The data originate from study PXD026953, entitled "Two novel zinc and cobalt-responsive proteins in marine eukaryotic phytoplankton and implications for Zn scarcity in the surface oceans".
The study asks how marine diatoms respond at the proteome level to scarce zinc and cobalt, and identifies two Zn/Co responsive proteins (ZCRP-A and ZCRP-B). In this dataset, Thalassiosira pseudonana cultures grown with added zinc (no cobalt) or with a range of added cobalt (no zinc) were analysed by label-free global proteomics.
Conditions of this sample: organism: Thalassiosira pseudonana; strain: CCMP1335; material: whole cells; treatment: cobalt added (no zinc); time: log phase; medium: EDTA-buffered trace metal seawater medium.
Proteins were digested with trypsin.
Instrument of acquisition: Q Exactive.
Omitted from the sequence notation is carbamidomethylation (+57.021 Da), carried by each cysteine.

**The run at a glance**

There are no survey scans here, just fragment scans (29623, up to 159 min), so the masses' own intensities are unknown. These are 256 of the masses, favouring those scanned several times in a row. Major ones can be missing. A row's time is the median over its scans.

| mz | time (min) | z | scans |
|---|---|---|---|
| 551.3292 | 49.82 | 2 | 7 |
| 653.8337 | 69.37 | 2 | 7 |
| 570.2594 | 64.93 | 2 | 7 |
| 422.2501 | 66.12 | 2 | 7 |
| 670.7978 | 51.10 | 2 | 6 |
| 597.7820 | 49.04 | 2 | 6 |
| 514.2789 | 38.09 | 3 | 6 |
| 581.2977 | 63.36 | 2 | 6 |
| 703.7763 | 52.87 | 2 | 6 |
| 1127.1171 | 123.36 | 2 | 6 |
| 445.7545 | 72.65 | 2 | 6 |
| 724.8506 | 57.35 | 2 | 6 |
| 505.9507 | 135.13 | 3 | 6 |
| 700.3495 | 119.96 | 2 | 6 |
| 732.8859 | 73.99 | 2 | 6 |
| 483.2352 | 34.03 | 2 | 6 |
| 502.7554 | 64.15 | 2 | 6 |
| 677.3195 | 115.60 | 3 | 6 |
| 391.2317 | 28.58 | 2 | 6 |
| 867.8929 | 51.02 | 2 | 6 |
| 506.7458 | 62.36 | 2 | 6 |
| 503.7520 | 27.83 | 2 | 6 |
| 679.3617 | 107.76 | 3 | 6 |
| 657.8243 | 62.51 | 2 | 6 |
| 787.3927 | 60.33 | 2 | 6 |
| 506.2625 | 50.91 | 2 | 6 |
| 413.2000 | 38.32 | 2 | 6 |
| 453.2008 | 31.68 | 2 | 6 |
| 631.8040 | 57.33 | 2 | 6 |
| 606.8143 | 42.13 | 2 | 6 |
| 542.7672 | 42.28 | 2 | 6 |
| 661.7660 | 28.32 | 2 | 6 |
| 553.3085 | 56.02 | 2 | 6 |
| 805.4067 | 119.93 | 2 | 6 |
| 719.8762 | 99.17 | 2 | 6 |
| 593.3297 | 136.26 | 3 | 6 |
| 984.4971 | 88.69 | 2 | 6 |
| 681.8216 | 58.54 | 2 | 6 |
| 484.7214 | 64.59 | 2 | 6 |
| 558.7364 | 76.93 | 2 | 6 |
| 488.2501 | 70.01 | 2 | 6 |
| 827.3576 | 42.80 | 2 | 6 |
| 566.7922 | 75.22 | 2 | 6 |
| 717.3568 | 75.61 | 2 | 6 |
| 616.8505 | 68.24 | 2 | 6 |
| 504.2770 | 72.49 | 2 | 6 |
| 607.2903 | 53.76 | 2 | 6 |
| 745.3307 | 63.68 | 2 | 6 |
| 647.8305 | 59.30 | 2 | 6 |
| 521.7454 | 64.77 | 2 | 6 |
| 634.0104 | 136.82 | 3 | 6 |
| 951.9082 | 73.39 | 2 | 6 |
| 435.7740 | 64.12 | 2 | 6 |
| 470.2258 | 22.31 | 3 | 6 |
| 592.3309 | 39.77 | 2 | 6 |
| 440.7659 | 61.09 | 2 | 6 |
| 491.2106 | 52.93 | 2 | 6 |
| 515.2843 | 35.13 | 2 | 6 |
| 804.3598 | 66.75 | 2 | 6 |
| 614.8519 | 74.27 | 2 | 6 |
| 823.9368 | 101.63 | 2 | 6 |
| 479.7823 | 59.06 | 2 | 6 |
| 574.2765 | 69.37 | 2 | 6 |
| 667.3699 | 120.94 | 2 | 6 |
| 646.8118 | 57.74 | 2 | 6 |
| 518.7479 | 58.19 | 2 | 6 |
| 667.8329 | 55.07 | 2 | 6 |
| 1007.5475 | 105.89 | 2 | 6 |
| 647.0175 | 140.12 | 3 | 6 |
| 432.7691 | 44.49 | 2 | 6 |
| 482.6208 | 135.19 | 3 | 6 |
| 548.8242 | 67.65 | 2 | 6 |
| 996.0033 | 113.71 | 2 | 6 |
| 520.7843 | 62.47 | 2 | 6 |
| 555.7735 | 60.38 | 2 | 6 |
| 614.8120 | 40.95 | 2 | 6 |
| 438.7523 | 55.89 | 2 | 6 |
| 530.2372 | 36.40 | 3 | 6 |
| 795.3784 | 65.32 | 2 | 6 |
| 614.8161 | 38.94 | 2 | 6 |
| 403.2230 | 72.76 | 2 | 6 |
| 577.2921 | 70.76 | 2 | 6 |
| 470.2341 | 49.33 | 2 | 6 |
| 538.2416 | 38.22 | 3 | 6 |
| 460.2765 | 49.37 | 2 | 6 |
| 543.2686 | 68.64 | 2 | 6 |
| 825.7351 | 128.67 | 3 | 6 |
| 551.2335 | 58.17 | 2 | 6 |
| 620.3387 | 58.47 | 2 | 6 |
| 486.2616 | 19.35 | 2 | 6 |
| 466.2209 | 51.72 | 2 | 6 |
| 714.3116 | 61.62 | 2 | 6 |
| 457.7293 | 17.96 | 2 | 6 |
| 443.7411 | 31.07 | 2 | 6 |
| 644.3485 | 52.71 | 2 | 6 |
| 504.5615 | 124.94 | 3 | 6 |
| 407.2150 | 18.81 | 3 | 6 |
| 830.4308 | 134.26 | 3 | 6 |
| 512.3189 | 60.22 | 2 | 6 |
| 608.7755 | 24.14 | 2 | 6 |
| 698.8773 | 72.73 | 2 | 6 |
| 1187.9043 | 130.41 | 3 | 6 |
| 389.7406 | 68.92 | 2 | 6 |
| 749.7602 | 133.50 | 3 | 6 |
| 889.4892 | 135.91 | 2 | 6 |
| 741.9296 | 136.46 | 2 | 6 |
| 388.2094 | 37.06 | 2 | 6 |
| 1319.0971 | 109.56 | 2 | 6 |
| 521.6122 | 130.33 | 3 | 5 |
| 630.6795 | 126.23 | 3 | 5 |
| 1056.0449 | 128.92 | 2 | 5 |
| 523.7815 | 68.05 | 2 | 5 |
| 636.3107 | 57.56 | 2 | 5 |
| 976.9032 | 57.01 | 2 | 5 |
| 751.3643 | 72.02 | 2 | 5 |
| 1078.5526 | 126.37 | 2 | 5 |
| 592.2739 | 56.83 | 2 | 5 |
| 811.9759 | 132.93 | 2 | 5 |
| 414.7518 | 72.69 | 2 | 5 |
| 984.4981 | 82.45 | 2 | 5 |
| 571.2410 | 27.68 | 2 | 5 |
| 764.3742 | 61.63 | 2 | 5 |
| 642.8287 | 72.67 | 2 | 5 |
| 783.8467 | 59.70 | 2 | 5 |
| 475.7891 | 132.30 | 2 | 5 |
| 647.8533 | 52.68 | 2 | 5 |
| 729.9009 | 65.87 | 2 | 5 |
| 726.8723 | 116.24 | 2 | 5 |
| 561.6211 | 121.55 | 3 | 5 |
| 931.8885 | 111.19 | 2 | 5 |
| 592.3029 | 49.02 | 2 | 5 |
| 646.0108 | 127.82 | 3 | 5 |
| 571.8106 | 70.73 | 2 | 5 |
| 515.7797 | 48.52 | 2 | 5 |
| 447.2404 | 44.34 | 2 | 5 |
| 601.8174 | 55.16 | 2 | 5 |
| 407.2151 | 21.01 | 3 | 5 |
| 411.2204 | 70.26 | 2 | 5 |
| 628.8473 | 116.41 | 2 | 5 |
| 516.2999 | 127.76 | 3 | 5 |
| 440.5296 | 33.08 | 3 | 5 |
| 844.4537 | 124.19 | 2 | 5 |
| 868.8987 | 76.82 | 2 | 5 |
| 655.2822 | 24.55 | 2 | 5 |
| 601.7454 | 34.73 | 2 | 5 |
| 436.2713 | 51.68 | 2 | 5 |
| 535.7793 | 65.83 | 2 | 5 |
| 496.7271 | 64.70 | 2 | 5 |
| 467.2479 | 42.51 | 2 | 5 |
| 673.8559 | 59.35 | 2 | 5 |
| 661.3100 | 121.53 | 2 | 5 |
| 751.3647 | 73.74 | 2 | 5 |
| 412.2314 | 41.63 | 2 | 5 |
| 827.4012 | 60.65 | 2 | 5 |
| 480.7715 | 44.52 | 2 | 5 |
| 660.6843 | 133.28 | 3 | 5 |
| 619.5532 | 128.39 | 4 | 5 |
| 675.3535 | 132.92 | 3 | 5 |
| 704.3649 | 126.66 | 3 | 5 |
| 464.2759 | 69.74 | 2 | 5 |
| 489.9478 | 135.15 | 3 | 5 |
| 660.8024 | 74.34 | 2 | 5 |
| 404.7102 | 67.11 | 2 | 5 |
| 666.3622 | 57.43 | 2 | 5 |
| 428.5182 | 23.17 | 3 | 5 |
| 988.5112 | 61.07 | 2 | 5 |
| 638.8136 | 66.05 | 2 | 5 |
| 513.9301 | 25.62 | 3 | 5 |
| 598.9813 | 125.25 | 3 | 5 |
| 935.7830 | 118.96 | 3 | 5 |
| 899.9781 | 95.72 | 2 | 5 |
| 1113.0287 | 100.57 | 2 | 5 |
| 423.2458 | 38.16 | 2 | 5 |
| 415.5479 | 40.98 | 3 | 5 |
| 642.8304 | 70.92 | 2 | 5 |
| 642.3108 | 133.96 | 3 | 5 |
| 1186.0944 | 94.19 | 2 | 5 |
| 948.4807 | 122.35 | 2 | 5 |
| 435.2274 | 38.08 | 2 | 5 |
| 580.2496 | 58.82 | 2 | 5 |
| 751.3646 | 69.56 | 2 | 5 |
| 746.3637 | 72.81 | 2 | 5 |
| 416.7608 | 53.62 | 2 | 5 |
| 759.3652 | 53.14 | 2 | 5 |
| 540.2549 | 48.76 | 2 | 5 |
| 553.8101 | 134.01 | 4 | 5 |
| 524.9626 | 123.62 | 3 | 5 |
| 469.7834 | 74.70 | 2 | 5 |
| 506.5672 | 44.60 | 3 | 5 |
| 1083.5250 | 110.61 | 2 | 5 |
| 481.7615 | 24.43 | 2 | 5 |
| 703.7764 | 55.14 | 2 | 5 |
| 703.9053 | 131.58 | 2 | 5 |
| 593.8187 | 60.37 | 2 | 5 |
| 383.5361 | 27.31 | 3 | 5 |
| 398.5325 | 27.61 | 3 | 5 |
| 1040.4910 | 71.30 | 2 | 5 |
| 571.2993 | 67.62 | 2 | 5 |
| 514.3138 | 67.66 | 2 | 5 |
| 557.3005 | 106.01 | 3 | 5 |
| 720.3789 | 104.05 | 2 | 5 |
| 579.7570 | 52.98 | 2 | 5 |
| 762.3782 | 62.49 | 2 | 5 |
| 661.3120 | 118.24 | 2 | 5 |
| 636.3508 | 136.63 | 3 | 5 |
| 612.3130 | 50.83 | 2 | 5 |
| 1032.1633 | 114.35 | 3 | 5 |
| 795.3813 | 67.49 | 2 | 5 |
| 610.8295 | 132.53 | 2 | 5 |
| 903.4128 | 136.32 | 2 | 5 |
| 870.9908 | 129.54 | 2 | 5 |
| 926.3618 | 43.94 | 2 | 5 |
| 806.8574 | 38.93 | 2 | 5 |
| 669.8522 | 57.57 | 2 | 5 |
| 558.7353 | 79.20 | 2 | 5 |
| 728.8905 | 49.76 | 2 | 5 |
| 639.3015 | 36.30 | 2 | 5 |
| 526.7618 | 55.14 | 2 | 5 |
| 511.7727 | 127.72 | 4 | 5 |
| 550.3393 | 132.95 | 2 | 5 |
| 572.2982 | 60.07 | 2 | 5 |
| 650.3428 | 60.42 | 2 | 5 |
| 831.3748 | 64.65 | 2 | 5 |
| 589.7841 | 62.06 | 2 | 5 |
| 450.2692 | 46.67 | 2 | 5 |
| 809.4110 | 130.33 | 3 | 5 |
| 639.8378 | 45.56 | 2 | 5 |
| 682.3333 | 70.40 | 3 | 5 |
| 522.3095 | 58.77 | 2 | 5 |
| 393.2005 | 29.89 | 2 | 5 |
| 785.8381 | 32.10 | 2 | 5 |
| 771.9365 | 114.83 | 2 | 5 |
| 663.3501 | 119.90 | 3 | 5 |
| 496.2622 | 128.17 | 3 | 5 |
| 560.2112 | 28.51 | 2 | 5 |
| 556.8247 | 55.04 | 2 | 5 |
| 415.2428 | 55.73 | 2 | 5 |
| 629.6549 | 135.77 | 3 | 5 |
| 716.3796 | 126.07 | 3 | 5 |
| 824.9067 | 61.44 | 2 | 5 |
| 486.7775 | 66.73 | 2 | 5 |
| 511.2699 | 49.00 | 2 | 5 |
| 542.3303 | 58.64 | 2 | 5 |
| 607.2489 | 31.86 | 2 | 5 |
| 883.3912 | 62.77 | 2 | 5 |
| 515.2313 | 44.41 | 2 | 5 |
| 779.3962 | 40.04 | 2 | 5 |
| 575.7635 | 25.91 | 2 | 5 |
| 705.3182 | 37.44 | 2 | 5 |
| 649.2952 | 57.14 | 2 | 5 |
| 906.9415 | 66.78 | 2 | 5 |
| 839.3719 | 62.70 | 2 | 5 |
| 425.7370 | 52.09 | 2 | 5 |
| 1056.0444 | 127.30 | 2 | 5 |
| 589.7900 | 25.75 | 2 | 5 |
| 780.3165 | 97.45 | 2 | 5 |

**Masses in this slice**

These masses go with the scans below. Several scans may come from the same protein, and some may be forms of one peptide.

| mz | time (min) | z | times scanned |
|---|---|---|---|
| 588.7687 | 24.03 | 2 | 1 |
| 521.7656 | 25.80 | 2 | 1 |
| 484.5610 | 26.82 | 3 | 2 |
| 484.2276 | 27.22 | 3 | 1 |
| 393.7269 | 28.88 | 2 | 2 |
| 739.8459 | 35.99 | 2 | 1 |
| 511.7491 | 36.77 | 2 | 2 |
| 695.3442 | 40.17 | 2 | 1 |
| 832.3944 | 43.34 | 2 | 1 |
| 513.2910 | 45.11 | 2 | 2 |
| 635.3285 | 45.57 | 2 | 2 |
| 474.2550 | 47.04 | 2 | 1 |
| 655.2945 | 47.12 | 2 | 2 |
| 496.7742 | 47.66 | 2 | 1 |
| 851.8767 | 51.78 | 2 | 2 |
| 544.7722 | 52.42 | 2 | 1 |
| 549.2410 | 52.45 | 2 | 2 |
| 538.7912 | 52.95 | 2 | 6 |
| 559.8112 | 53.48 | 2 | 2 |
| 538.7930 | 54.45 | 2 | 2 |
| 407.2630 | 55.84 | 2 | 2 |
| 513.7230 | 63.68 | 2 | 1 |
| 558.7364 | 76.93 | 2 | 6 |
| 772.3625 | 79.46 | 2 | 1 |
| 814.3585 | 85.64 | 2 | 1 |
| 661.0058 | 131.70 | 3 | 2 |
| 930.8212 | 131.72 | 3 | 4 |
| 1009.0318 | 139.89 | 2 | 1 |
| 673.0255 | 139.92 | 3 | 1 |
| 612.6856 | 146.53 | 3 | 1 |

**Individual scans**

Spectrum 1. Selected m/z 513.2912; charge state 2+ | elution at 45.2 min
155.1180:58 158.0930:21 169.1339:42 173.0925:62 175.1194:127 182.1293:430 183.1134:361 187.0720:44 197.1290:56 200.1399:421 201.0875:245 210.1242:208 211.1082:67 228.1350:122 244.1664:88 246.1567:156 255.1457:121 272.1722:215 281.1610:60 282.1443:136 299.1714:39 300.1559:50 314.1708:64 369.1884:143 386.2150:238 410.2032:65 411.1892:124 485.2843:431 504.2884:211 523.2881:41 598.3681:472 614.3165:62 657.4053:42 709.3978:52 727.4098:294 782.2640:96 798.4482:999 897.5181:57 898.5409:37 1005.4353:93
Peptide call: QVAELVNPR
Probability: 99%
From: Uncharacterized protein (THAPSDRAFT_6610, B8C4T7, Thalassiosira pseudonana)
Peak labels: 798.45 -> y7 | 598.37 -> y5 | 485.28 -> y4 | 200.14 -> a2 | 727.41 -> y6 | 201.09 -> int. AE | 386.22 -> y3 | 272.17 -> y2 | 504.29 -> parent-H2O 2+ | 210.12 -> b2-H2O | 369.19 -> y3-NH3 | 282.14 -> b3-NH3 | 175.12 -> y1 | 411.19 -> b4-NH3 | 228.14 -> b2 | 255.15 -> y2-NH3 | 211.11 -> b2-NH3 | 410.20 -> b4-H2O | 314.17 -> int. AEL | 173.09 -> int. AE-CO | 281.16 -> b3-H2O | 897.52 -> y8 | 709.40 -> y6-H2O | 300.16 -> int. VAE | 523.29 -> b5-H2O | 299.17 -> b3 | 158.09 -> y1-NH3

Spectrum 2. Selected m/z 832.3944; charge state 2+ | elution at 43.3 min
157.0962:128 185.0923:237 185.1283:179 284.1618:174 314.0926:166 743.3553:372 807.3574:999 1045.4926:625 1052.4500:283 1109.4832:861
Peptide call: LASPSVGSSAPDDSVM[Oxidation]K
Probability: 90%
From: CP12 domain-containing protein (THAPSDRAFT_20804, B8BQS1, Thalassiosira pseudonana)
Peak labels: 807.36 -> y7 | 1109.48 -> y11 | 743.36 -> y7-CH4SO | 1052.45 -> y10 | 185.09 -> int. SP | 185.13 -> b2 | 284.16 -> int. PSV | 157.10 -> int. VG

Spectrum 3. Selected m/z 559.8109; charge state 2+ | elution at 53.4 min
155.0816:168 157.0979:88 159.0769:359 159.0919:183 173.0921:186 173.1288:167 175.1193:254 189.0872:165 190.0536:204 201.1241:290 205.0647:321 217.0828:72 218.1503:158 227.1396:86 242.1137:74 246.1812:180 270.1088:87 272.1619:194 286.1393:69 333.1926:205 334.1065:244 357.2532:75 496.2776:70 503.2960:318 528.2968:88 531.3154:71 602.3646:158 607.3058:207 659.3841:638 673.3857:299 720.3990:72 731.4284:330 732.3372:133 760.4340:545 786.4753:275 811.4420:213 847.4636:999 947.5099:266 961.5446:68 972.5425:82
Peptide call: SALSTGVSQIR
Probability: 99%
From: Proteasome activator PA28 C-terminal domain-containing protein (THAPSDRAFT_8968, B8CA04, Thalassiosira pseudonana)
Peak labels: 847.46 -> y8 | 659.38 -> y6 | 760.43 -> y7 | 159.08 -> b2 | 503.30 -> y4 | 201.12 -> int. LS | 175.12 -> y1 | 272.16 -> b3 | 173.13 -> int. LS-CO | 189.09 -> int. ST | 602.36 -> y5 | 157.10 -> int. GV

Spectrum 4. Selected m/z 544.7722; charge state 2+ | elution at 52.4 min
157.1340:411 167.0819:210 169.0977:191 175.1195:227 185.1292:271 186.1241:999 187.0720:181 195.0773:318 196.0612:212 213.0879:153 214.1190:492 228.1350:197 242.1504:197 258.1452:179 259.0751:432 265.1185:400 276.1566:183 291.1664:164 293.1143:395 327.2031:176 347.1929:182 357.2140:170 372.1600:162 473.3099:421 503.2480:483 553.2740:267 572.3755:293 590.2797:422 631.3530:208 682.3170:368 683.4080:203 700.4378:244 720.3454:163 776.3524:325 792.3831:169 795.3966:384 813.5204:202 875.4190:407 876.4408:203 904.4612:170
Peptide call: NVVWSPDGSK
Probability: 99%
From: Coatomer subunit alpha (COP1, B8C5Y5, Thalassiosira pseudonana)
Peak labels: 186.12 -> a2 | 214.12 -> b2 | 503.25 -> y5 | 590.28 -> y6 | 875.42 -> y8 | 776.35 -> y7 | 291.17 -> y3
Probable co-eluting peptide: EM[Oxidation]LQVVQVK [z=2] - 473.31 -> y4 | 572.38 -> y5 | 700.44 -> y6 | 813.52 -> y7

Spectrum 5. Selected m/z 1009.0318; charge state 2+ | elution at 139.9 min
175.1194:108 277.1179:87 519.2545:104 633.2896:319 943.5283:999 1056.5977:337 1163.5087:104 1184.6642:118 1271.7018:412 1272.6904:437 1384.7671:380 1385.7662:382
Peptide call: AAFEDVLSQIPITITENR
Probability: 90%
From: Coatomer subunit alpha (COP1, B8C5Y5, Thalassiosira pseudonana)
Peak labels: 943.53 -> y8 | 1271.70 -> y11 | 1385.77 -> y12 isotope | 1384.77 -> y12 | 1056.60 -> y9 | 633.29 -> b6 | 1184.66 -> y10 | 175.12 -> y1 | 519.25 -> y4 | 277.12 -> int. FE

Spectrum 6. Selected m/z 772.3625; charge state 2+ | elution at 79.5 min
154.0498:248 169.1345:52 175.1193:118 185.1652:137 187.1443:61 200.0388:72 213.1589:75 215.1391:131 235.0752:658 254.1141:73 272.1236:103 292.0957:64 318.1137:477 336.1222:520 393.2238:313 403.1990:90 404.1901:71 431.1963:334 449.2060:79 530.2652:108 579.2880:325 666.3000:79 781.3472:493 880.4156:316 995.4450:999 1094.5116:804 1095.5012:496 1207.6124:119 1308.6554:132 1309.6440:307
Peptide call: no reliable match

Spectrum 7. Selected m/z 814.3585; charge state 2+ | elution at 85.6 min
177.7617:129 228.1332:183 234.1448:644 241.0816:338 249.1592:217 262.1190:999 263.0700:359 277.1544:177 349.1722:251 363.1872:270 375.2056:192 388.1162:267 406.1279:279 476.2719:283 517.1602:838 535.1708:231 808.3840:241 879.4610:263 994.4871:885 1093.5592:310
Peptide call: [Acetyl]-TDM[Oxidation]EVDGGFAALESK
Probability: 99%
From: Carbamoyl-phosphate synthase (glutamine-hydrolyzing) (THAPSDRAFT_24248, B8C8T5, Thalassiosira pseudonana)
Peak labels: 262.12 -> int. GGF | 994.49 -> y10 | 517.16 -> b4-H2O | 234.14 -> y2 | 263.07 -> int. DM[Oxidation] | 241.08 -> b2-H2O | 1093.56 -> y11 | 476.27 -> y4 | 406.13 -> b3 | 363.19 -> y3 | 388.12 -> b3-H2O | 879.46 -> y9 | 535.17 -> b4

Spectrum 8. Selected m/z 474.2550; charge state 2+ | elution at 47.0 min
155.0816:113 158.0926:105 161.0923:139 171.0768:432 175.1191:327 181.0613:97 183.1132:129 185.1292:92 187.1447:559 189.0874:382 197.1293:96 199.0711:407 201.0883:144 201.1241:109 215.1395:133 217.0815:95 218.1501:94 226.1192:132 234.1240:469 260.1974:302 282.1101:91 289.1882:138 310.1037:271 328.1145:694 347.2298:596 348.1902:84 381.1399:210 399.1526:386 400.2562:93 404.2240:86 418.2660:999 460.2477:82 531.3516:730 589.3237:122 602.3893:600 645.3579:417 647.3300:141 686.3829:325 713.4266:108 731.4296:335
Peptide call: ESEALASLK
Probability: 99%
From: Mitochondrial import inner membrane translocase subunit TIM22 (THAPSDRAFT_20945, B8BRM2, Thalassiosira pseudonana)
Peak labels: 418.27 -> y4 | 531.35 -> y5 | 328.11 -> b3-H2O | 602.39 -> y6 | 347.23 -> y3 | 199.07 -> b2-H2O | 399.15 -> b4-H2O | 189.09 -> a2 | 731.43 -> y7 | 260.20 -> y2 | 201.09 -> int. EA | 201.12 -> y4-NH3 2+ | 713.43 -> y7-H2O | 217.08 -> b2 | 400.26 -> y4-H2O | 185.13 -> int. AL

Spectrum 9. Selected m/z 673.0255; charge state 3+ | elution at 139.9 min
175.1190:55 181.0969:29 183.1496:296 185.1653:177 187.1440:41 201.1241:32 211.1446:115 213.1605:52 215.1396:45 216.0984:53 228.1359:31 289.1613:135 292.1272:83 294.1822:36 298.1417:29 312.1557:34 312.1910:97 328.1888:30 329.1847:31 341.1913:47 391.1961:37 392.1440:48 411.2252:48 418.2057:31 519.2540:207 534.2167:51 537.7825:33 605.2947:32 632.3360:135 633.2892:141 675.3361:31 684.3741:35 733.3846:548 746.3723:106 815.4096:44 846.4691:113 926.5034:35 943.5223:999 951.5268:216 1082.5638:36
The same neutral mass as scan 5, in a different charge state and at about the same time. Shared peaks include scan 5's b6, y1, y4 and y8.
Peptide call: AAFEDVLSQIPITITENR
Probability: 99%
From: Coatomer subunit alpha (COP1, B8C5Y5, Thalassiosira pseudonana)
Peak labels: 943.52 -> y8 | 733.38 -> y6 | 183.15 -> int. IP-CO | 519.25 -> y4 | 185.17 -> int. VL-CO | 633.29 -> b6 | 632.34 -> y5 | 289.16 -> y2 | 211.14 -> int. IP | 846.47 -> y7 | 746.37 -> b7 | 312.19 -> int. PIT | 175.12 -> y1 | 216.10 -> int. SQ | 213.16 -> int. VL | 534.22 -> b5 | 392.14 -> int. FED | 215.14 -> int. IT | 187.14 -> int. IT-CO | 294.18 -> int. PIT-H2O | 926.50 -> y8-NH3 | 684.37 -> y12-NH3 2+ | 605.29 -> a6 | 201.12 -> int. LS | 329.18 -> int. LSQ | 418.21 -> y3 | 328.19 -> int. DVL

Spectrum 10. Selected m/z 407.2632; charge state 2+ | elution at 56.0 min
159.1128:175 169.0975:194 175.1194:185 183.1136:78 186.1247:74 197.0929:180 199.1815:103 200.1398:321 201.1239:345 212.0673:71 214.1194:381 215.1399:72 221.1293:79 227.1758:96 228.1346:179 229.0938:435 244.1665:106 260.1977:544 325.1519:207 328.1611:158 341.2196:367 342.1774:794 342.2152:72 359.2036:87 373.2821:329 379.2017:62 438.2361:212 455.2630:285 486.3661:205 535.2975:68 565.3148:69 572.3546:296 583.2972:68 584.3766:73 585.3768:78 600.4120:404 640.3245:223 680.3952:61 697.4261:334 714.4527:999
Peptide call: VNNLLLK
Probability: 85%
Lower-ranked matches: anything else, probability 15%
From: Uncharacterized protein (THAPSDRAFT_2311, B8BU02, Thalassiosira pseudonana)
Peak labels: 714.45 -> y6 | 342.18 -> int. NNL | 260.20 -> y2 | 600.41 -> y5 | 214.12 -> b2 | 341.22 -> int. NLL | 697.43 -> y6-NH3 | 373.28 -> y3 | 455.26 -> int. NNLL | 486.37 -> y4 | 197.09 -> b2-NH3 | 328.16 -> b3 | 186.12 -> a2

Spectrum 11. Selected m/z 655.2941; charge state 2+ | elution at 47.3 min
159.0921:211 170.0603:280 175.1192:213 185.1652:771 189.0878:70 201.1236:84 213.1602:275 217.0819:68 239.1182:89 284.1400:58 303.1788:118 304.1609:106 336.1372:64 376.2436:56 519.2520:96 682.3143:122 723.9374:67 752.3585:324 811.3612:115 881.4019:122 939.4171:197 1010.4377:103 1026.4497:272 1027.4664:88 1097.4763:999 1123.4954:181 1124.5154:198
Peptide call: WPSQEYSEQR
Probability: 99%
From: Uncharacterized protein (THAPSDRAFT_2311, B8BU02, Thalassiosira pseudonana)
Peak labels: 1026.45 -> y8 | 175.12 -> y1 | 159.09 -> immonium W | 939.42 -> y7 | 1123.50 -> y9 | 682.31 -> y5 | 303.18 -> y2 | 811.36 -> y6 | 519.25 -> y4 | 284.14 -> b2
Probable co-eluting peptide: IVSEEGYVEER [z=2] - 213.16 -> b2 | 304.16 -> y2 | 752.36 -> y6 | 881.40 -> y7 | 1010.44 -> y8 | 1097.48 -> y9

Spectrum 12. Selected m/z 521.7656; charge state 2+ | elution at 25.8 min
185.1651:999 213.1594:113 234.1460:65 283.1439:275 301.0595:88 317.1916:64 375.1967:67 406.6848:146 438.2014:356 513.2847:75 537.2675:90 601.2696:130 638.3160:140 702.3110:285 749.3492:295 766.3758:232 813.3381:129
Peptide call: VIQTYGM[Oxidation]SK
Probability: 99%
From: Uncharacterized protein (THAPSDRAFT_2311, B8BU02, Thalassiosira pseudonana)
Peak labels: 185.17 -> a2 | 438.20 -> y4 | 702.31 -> y6 | 766.38 -> y7-CH4SO | 406.68 -> y7-H2O 2+ | 638.32 -> y6-CH4SO | 601.27 -> y5 | 813.34 -> y7-NH3 | 213.16 -> b2 | 537.27 -> y5-CH4SO | 234.15 -> y2

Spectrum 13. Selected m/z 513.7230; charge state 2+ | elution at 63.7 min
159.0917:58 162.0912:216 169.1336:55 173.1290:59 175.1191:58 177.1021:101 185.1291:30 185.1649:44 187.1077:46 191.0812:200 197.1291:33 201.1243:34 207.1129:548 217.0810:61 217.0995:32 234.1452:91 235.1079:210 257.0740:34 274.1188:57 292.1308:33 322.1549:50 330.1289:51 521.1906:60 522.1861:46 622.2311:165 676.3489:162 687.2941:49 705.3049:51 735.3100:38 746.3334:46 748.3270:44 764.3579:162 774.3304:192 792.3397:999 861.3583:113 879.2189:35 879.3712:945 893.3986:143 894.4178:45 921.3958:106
Peptide call: FSGITTYES with a sodium ion in place of a proton (+21.982 Da) (unlocalised)
Probability: 90%
From: Photosystem I reaction center subunit II (psaD, A0T0T5, Thalassiosira pseudonana)
Peak labels: 792.34 -> y7 | 879.37 -> y8 | 207.11 -> a2 | 235.11 -> b2 | 774.33 -> y7-H2O | 622.23 -> y5 | 893.40 -> a8 | 861.36 -> y8-H2O | 921.40 -> b8 | 521.19 -> y4 | 274.12 -> b3-H2O | 735.31 -> y6 | 257.07 -> y2 | 292.13 -> b3 | 217.10 -> b2-H2O

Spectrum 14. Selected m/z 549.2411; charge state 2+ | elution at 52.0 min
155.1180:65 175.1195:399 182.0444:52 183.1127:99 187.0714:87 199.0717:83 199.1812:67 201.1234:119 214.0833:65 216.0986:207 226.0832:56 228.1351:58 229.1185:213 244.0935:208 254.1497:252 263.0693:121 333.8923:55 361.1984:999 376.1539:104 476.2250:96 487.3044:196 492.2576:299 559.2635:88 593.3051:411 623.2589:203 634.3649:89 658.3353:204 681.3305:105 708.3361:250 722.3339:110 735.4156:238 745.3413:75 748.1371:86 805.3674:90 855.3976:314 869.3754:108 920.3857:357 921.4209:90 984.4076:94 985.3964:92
Peptide call: IDM[Oxidation]VM[Oxidation]DWR
Probability: 99%
From: Peptidase M11 gametolysin domain-containing protein (THAPSDRAFT_25295, B8CEA9, Thalassiosira pseudonana)
Peak labels: 361.20 -> y2 | 175.12 -> y1 | 229.12 -> b2 | 658.34 -> y5-CH4SO | 623.26 -> y4 | 201.12 -> a2 | 722.33 -> y5 | 869.38 -> y6 | 376.15 -> b3 | 476.23 -> y3 | 805.37 -> y6-CH4SO | 559.26 -> y4-CH4SO

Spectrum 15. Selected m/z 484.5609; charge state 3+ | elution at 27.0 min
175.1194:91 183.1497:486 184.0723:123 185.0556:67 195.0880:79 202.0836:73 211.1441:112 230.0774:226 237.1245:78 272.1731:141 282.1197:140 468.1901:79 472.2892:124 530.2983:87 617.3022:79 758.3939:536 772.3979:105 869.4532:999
Peptide call: NDASGHPGNESLPR at M+1
Probability: 90%
From: Coatomer subunit alpha (COP1, B8C5Y5, Thalassiosira pseudonana)
Peak labels: 869.45 -> y8 | 183.15 -> int. LP-CO | 230.08 -> b2 | 272.17 -> y2 | 282.12 -> int. SGH | 472.29 -> y4 | 211.14 -> int. LP | 772.40 -> y7 | 175.12 -> y1 | 195.09 -> int. GH | 202.08 -> a2

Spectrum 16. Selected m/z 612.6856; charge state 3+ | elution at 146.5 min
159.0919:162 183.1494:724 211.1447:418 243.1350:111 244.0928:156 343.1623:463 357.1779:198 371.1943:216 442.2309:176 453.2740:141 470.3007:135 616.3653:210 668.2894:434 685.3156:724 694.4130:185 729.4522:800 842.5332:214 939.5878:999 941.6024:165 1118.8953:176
Peptide call: IDNVNEIVPLLEQLVK
Probability: 90%
From: Uncharacterized protein (THAPSDRAFT_6610, B8C4T7, Thalassiosira pseudonana)
Peak labels: 939.59 -> y8 | 729.45 -> y6 | 183.15 -> int. PL-CO | 685.32 -> b6 | 343.16 -> b3 | 668.29 -> b6-NH3 | 211.14 -> int. PL | 371.19 -> int. LEQ | 842.53 -> y7 | 616.37 -> y5 | 357.18 -> int. NEI | 694.41 -> int. PLLEQL | 442.23 -> b4 | 244.09 -> int. NE | 453.27 -> int. PLLE | 470.30 -> y8 2+ | 243.14 -> int. EI

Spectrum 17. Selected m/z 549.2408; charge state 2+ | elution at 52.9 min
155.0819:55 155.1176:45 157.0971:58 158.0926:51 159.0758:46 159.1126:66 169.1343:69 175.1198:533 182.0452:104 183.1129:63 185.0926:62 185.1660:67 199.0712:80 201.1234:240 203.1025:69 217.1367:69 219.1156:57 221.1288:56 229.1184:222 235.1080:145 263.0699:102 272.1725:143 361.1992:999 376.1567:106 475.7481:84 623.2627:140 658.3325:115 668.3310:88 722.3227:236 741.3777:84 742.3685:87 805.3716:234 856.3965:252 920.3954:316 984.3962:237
Same precursor as scan 14. Shared peaks include scan 14's b2, b3, y1, y2 and y4.
Peptide call: IDM[Oxidation]VM[Oxidation]DWR
Probability: 99%
From: Peptidase M11 gametolysin domain-containing protein (THAPSDRAFT_25295, B8CEA9, Thalassiosira pseudonana)
Peak labels: 361.20 -> y2 | 175.12 -> y1 | 920.40 -> y7-CH4SO | 201.12 -> a2 | 984.40 -> y7 | 805.37 -> y6-CH4SO | 229.12 -> b2 | 623.26 -> y4 | 658.33 -> y5-CH4SO | 376.16 -> b3 | 263.07 -> int. DM[Oxidation] | 158.09 -> y1-NH3

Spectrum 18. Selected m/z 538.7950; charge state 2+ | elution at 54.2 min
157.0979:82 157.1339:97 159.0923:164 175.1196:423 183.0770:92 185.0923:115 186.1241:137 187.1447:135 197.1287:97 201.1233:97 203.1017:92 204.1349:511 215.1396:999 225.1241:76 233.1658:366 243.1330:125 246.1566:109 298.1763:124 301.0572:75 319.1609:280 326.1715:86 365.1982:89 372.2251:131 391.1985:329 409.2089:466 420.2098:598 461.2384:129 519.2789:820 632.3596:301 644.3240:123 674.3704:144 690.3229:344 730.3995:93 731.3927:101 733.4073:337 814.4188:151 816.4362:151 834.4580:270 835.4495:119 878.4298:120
Peptide call: ELTTIVTDGK
Probability: 99%
From: Uncharacterized protein (THAPSDRAFT_6610, B8C4T7, Thalassiosira pseudonana)
Peak labels: 215.14 -> a2 | 519.28 -> y5 | 420.21 -> y4 | 204.13 -> y2 | 733.41 -> y7 | 632.36 -> y6 | 319.16 -> y3 | 834.46 -> y8 | 816.44 -> y8-H2O | 186.12 -> y2-H2O | 243.13 -> b2 | 185.09 -> int. TT-H2O | 201.12 -> int. VT | 203.10 -> int. TT | 326.17 -> b3-H2O | 225.12 -> b2-H2O

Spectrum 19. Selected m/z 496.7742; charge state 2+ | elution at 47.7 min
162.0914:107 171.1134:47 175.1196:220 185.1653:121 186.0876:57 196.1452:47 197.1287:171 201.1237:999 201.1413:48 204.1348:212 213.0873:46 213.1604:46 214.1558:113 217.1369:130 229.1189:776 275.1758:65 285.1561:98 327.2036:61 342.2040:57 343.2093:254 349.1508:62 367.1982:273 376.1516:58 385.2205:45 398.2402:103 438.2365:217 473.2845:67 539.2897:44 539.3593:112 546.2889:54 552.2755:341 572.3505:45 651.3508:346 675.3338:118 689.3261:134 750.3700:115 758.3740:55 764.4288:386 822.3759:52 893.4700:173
Peptide call: VEIVNAYGK
Probability: 99%
From: Peptidase M11 gametolysin domain-containing protein (THAPSDRAFT_25295, B8CEA9, Thalassiosira pseudonana)
Peak labels: 201.12 -> a2 | 229.12 -> b2 | 764.43 -> y7 | 651.35 -> y6 | 552.28 -> y5 | 367.20 -> y3 | 438.24 -> y4 | 204.13 -> y2 | 893.47 -> y8 | 185.17 -> int. IV-CO | 398.24 -> int. IVNA | 285.16 -> int. VNA | 349.15 -> int. NAY | 327.20 -> int. IVN | 186.09 -> int. NA | 342.20 -> b3 | 213.16 -> int. IV

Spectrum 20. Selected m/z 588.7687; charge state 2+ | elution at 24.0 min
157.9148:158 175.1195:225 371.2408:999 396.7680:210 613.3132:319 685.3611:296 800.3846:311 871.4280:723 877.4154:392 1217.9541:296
Peptide call: SAM[Oxidation]ADAGADPVR
Probability: 90%
From: Coatomer subunit alpha (COP1, B8C5Y5, Thalassiosira pseudonana)
Peak labels: 371.24 -> y3 | 871.43 -> y9 | 800.38 -> y8 | 685.36 -> y7 | 175.12 -> y1

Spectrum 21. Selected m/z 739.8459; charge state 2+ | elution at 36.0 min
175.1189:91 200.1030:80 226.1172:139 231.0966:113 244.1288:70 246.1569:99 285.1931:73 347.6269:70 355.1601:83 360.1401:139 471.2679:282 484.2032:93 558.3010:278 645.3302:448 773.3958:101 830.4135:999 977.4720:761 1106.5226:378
Peptide call: AATEEFGQSSPQAR
Probability: 99%
From: CP12 domain-containing protein (THAPSDRAFT_20804, B8BQS1, Thalassiosira pseudonana)
Peak labels: 830.41 -> y8 | 977.47 -> y9 | 645.33 -> y6 | 1106.52 -> y10 | 471.27 -> y4 | 558.30 -> y5 | 360.14 -> int. TEE | 226.12 -> b3-H2O | 231.10 -> int. TE | 773.40 -> y7 | 246.16 -> y2 | 484.20 -> b5-H2O | 175.12 -> y1 | 355.16 -> b4-H2O | 200.10 -> int. QA | 244.13 -> b3

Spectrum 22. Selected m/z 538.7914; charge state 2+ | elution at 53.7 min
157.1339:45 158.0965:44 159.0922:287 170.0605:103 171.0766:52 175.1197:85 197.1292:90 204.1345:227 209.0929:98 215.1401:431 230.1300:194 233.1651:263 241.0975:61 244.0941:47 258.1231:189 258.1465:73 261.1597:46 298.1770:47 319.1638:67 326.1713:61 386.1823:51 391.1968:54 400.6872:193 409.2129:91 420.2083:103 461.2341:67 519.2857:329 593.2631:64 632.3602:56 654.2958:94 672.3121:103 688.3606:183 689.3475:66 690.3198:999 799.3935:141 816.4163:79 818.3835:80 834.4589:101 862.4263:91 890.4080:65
The same precursor as scan 18. The peaks in common include scan 18's y2, y3, y4, y5, y6 and y8.
Peptide call: ELTTIVTDGK
Probability: 90%
From: Uncharacterized protein (THAPSDRAFT_6610, B8C4T7, Thalassiosira pseudonana)
Peak labels: 215.14 -> a2 | 519.29 -> y5 | 204.13 -> y2 | 420.21 -> y4 | 834.46 -> y8 | 409.21 -> y8-NH3 2+ | 319.16 -> y3 | 326.17 -> b3-H2O | 632.36 -> y6

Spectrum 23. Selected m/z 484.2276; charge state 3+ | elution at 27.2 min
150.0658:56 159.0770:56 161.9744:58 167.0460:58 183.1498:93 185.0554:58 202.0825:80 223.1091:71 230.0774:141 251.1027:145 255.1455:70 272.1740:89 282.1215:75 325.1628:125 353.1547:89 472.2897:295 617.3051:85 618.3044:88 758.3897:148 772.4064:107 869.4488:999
Peptide call: NDASGHPGNESLPR
Probability: 90%
From: Coatomer subunit alpha (COP1, B8C5Y5, Thalassiosira pseudonana)
Peak labels: 869.45 -> y8 | 472.29 -> y4 | 230.08 -> b2 | 772.41 -> y7 | 272.17 -> y2 | 202.08 -> a2 | 282.12 -> int. SGH | 255.15 -> y2-NH3 | 159.08 -> int. AS

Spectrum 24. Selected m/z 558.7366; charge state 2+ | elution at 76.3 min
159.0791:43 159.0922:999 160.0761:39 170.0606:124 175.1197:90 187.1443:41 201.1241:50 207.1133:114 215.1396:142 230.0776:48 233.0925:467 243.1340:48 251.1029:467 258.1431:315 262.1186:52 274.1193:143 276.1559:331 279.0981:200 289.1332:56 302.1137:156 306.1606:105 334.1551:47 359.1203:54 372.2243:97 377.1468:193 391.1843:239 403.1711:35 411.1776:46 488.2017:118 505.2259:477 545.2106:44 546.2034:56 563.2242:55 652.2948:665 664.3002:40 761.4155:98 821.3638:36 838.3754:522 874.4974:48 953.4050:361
Peptide call: unknown

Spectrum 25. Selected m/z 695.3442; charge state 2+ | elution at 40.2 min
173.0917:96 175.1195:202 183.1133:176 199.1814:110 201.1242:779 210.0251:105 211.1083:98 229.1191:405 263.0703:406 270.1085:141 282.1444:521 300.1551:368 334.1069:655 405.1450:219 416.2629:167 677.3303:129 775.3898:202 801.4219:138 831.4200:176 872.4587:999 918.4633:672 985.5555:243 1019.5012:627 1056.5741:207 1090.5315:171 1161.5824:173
Peptide call: M[Oxidation]DAAIAQQEQIR
Probability: 99%
From: protein-synthesizing GTPase (THAPS_7322, B5YNZ5, Thalassiosira pseudonana)
Peak labels: 872.46 -> y7 | 334.11 -> b3 | 263.07 -> b2 | 985.56 -> y8 | 405.15 -> b4 | 1056.57 -> y9 | 175.12 -> y1 | 416.26 -> y3 | 270.11 -> b3-CH4SO | 801.42 -> y6

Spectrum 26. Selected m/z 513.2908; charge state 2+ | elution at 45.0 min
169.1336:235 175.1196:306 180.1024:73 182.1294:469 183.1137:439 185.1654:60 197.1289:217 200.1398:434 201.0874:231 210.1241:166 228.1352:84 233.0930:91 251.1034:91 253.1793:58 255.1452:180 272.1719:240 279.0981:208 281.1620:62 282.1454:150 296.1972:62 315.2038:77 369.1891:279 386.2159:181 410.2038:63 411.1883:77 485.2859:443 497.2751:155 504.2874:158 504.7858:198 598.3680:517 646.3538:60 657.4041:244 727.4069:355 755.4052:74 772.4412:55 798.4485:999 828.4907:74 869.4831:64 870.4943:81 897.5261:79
Same precursor as scan 1 and at about the same time. The peaks in common include scan 1's y1, y2, y3, y4, y5, y6, y7 and y8.
Peptide call: QVAELVNPR
Probability: 99%
From: Uncharacterized protein (THAPSDRAFT_6610, B8C4T7, Thalassiosira pseudonana)
Peak labels: 798.45 -> y7 | 598.37 -> y5 | 485.29 -> y4 | 200.14 -> a2 | 727.41 -> y6 | 175.12 -> y1 | 369.19 -> y3-NH3 | 272.17 -> y2 | 201.09 -> int. AE | 504.79 -> parent-H2O 2+ isotope | 386.22 -> y3 | 255.15 -> y2-NH3 | 210.12 -> b2-H2O | 504.29 -> parent-H2O 2+ | 282.15 -> b3-NH3 | 228.14 -> b2 | 897.53 -> y8 | 411.19 -> b4-NH3 | 410.20 -> b4-H2O | 281.16 -> b3-H2O

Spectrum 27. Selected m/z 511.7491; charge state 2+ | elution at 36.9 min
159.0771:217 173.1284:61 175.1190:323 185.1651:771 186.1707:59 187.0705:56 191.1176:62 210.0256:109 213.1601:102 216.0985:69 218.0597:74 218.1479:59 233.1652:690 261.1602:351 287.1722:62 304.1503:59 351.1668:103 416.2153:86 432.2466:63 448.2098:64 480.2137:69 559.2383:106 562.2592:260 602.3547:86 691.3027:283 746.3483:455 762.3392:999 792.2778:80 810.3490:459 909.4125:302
Peptide call: LFAENGTDR
Probability: 99%
From: Carbamoyl-phosphate synthase (glutamine-hydrolyzing) (THAPSDRAFT_24248, B8C8T5, Thalassiosira pseudonana)
Peak labels: 762.34 -> y7 | 233.17 -> a2 | 261.16 -> b2 | 175.12 -> y1 | 909.41 -> y8 | 691.30 -> y6 | 562.26 -> y5 | 159.08 -> int. GT | 216.10 -> y4-NH3 2+

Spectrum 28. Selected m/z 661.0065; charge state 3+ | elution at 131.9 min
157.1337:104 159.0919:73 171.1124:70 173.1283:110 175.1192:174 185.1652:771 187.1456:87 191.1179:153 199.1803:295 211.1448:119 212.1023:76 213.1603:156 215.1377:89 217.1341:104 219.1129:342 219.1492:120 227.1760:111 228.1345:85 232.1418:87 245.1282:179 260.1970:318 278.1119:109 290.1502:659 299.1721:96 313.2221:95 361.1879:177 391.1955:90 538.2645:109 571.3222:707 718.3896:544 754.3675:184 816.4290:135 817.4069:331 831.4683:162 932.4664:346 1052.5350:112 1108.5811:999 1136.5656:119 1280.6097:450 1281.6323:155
Peptide call: AAFALGGLGSGFADNDKELK
Probability: 90%
From: Carbamoyl-phosphate synthase (glutamine-hydrolyzing) (THAPSDRAFT_24248, B8C8T5, Thalassiosira pseudonana)
Peak labels: 290.15 -> b3 | 1280.61 -> y12 | 932.47 -> y8 | 260.20 -> y2 | 754.37 -> y15 2+ | 361.19 -> b4 | 1136.57 -> y10 | 299.17 -> int. ALGG | 228.13 -> int. LGG
Probable co-eluting peptide: LVGGYLFPEIGR [z=2] - 175.12 -> y1 | 213.16 -> b2 | 232.14 -> y2 | 571.32 -> y5 | 718.39 -> y6 | 831.47 -> y7 | 1108.58 -> y10

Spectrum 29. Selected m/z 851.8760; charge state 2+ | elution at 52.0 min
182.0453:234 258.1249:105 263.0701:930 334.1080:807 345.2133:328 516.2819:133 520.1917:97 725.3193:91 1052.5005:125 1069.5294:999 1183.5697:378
Peptide call: DM[Oxidation]AWNPNENVGNPTK
Probability: 90%
From: Uncharacterized protein (THAPSDRAFT_2311, B8BU02, Thalassiosira pseudonana)
Peak labels: 1069.53 -> y10 | 263.07 -> b2 | 334.11 -> b3 | 1183.57 -> y11 | 345.21 -> y3 | 516.28 -> y5 | 1052.50 -> y10-NH3 | 258.12 -> int. AW | 520.19 -> b4

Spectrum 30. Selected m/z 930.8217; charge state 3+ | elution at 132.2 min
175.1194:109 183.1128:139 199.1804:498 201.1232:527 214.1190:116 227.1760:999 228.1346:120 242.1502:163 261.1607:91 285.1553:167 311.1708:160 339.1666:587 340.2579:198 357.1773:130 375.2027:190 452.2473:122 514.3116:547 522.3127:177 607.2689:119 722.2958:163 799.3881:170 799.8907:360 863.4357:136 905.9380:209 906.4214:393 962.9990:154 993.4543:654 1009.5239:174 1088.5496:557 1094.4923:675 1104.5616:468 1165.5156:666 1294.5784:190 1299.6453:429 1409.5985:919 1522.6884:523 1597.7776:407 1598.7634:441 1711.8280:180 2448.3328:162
Peptide call: EVGALLGNIIVNPSNPNPQFSDPNKR
Probability: 90%
From: Carbamoyl-phosphate synthase (glutamine-hydrolyzing) (THAPSDRAFT_24248, B8C8T5, Thalassiosira pseudonana)
Peak labels: 339.17 -> b4-H2O | 1088.55 -> y9 | 514.31 -> y4 | 201.12 -> a2 | 1104.56 -> y20 2+ | 1299.65 -> y11 | 1597.78 -> y14 | 905.94 -> y16 2+ | 1711.83 -> y15 | 799.39 -> y14 2+ | 285.16 -> int. LGN | 242.15 -> int. GAL | 311.17 -> int. VNP | 863.44 -> y7 | 357.18 -> b4 | 452.25 -> b5-H2O | 228.13 -> int. VGA | 175.12 -> y1

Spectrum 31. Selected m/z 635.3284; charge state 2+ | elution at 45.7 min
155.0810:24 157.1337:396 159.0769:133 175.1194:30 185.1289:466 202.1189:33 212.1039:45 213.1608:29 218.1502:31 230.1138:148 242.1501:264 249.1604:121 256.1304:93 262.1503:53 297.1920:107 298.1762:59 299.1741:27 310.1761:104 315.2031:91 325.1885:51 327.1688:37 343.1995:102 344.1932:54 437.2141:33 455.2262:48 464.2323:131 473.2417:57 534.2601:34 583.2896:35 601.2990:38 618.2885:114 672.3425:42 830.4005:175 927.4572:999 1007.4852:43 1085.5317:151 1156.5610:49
Peptide call: LAGTPGTAQYYK
Probability: 99%
From: Carbamoyl-phosphate synthase (glutamine-hydrolyzing) (THAPSDRAFT_24248, B8C8T5, Thalassiosira pseudonana)
Peak labels: 927.46 -> y8 | 185.13 -> b2 | 157.13 -> a2 | 242.15 -> b3 | 830.40 -> y7 | 1085.53 -> y10 | 230.11 -> int. AGT | 159.08 -> int. GT | 464.23 -> y8 2+ | 618.29 -> int. PGTAQY | 310.18 -> y2 | 343.20 -> b4 | 256.13 -> int. GTP | 315.20 -> a4 | 473.24 -> y3 | 325.19 -> b4-H2O | 1156.56 -> y11 | 455.23 -> y8-H2O 2+ | 212.10 -> int. AGT-H2O | 672.34 -> y5 | 601.30 -> y4 | 327.17 -> int. AGTP | 583.29 -> y4-H2O | 534.26 -> y10-H2O 2+ | 155.08 -> int. PG

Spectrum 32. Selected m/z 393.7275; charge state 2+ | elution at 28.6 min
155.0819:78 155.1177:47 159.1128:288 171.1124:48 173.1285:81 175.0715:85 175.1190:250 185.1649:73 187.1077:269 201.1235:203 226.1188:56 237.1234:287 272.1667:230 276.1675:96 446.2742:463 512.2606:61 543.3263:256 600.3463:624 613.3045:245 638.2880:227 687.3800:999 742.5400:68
Peptide call: VSGPGLTR
Probability: 99%
From: Mitochondrial import inner membrane translocase subunit TIM22 (THAPSDRAFT_20945, B8BRM2, Thalassiosira pseudonana)
Peak labels: 687.38 -> y7 | 600.35 -> y6 | 446.27 -> y4 | 159.11 -> a2 | 187.11 -> b2 | 543.33 -> y5 | 175.12 -> y1 | 272.17 -> y5 2+ | 276.17 -> y2 | 155.08 -> int. GP | 226.12 -> b3-H2O | 171.11 -> int. GL

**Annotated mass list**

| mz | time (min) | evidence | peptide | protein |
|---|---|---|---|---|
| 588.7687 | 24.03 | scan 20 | SAM[Oxidation]ADAGADPVR | COP1 |
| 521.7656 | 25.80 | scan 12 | VIQTYGM[Oxidation]SK | Uncharacterized protein (B8BU02) |
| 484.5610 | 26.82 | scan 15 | NDASGHPGNESLPR at M+1 | COP1 |
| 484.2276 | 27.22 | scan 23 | NDASGHPGNESLPR | COP1 |
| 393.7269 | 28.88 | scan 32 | VSGPGLTR | Mitochondrial import inner membrane translocase subunit TIM22 (B8BRM2) |
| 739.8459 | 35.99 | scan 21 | AATEEFGQSSPQAR | CP12 domain-containing protein (B8BQS1) |
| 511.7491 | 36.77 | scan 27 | LFAENGTDR | Carbamoyl-phosphate synthase (glutamine-hydrolyzing) (B8C8T5) |
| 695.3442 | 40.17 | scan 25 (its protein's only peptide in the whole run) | M[Oxidation]DAAIAQQEQIR | protein-synthesizing GTPase (B5YNZ5) (rests on one peptide) |
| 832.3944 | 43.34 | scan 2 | LASPSVGSSAPDDSVM[Oxidation]K | CP12 domain-containing protein (B8BQS1) |
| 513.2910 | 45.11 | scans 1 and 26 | QVAELVNPR | Uncharacterized protein (B8C4T7) |
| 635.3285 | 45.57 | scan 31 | LAGTPGTAQYYK | Carbamoyl-phosphate synthase (glutamine-hydrolyzing) (B8C8T5) |
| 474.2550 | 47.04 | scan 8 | ESEALASLK | Mitochondrial import inner membrane translocase subunit TIM22 (B8BRM2) |
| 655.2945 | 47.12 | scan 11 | WPSQEYSEQR | Uncharacterized protein (B8BU02) |
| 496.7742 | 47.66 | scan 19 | VEIVNAYGK | Peptidase M11 gametolysin domain-containing protein (B8CEA9) |
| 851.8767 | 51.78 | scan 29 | DM[Oxidation]AWNPNENVGNPTK | Uncharacterized protein (B8BU02) |
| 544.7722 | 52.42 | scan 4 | NVVWSPDGSK | COP1 |
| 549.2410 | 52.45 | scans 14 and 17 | IDM[Oxidation]VM[Oxidation]DWR | Peptidase M11 gametolysin domain-containing protein (B8CEA9) |
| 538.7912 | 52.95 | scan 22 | ELTTIVTDGK | Uncharacterized protein (B8C4T7) |
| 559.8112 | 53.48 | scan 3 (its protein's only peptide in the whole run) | SALSTGVSQIR | Proteasome activator PA28 C-terminal domain-containing protein (B8CA04) (rests on one peptide) |
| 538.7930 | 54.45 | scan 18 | ELTTIVTDGK | Uncharacterized protein (B8C4T7) |
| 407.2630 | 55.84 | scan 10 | VNNLLLK | Uncharacterized protein (B8BU02) |
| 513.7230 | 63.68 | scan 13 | FSGITTYES and a sodium ion in place of a proton (+21.982 Da), position not fixed by the fragments | psaD |
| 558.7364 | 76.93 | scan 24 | unassigned | - |
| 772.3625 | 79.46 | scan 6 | unassigned | - |
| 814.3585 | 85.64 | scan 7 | [Acetyl]-TDM[Oxidation]EVDGGFAALESK | Carbamoyl-phosphate synthase (glutamine-hydrolyzing) (B8C8T5) |
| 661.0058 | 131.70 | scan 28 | AAFALGGLGSGFADNDKELK | Carbamoyl-phosphate synthase (glutamine-hydrolyzing) (B8C8T5) |
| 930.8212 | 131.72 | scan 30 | EVGALLGNIIVNPSNPNPQFSDPNKR | Carbamoyl-phosphate synthase (glutamine-hydrolyzing) (B8C8T5) |
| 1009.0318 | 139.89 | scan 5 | AAFEDVLSQIPITITENR | COP1 |
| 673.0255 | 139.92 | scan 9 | AAFEDVLSQIPITITENR | COP1 |
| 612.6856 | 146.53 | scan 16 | IDNVNEIVPLLEQLVK | Uncharacterized protein (B8C4T7) |

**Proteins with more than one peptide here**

- Scans 1, 16, 18, 22 and 26: 3 peptides of Uncharacterized protein (THAPSDRAFT_6610, B8C4T7, Thalassiosira pseudonana). These scans cover residues 247-255, 263-278 and 364-373 of its 590 residues.
- Scans 2 and 21: 2 peptides of CP12 domain-containing protein (THAPSDRAFT_20804, B8BQS1, Thalassiosira pseudonana). These scans cover residues 115-131 and 139-152 of its 197 residues.
- Scans 4, 5, 9, 15, 20 and 23: 4 peptides of Coatomer subunit alpha (COP1, B8C5Y5, Thalassiosira pseudonana). These scans cover residues 512-521, 1019-1032, 1061-1078 and 1102-1113 of its 1256 residues.
- Scans 7, 27, 28, 30 and 31: 5 peptides of Carbamoyl-phosphate synthase (glutamine-hydrolyzing) (THAPSDRAFT_24248, B8C8T5, Thalassiosira pseudonana). These scans cover residues 2-16, 150-175, 570-589, 880-888 and 1418-1429 of its 1535 residues.
- Scans 8 and 32: 2 peptides of Mitochondrial import inner membrane translocase subunit TIM22 (THAPSDRAFT_20945, B8BRM2, Thalassiosira pseudonana). These scans cover residues 20-27 and 173-181 of its 190 residues.
- Scans 10, 11, 12 and 29: 4 peptides of Uncharacterized protein (THAPSDRAFT_2311, B8BU02, Thalassiosira pseudonana). These scans cover residues 23-32, 109-123, 215-221 and 368-376 of its 474 residues.
- Scans 14, 17 and 19: 2 peptides of Peptidase M11 gametolysin domain-containing protein (THAPSDRAFT_25295, B8CEA9, Thalassiosira pseudonana). These scans cover residues 774-782 and 840-847 of its 968 residues.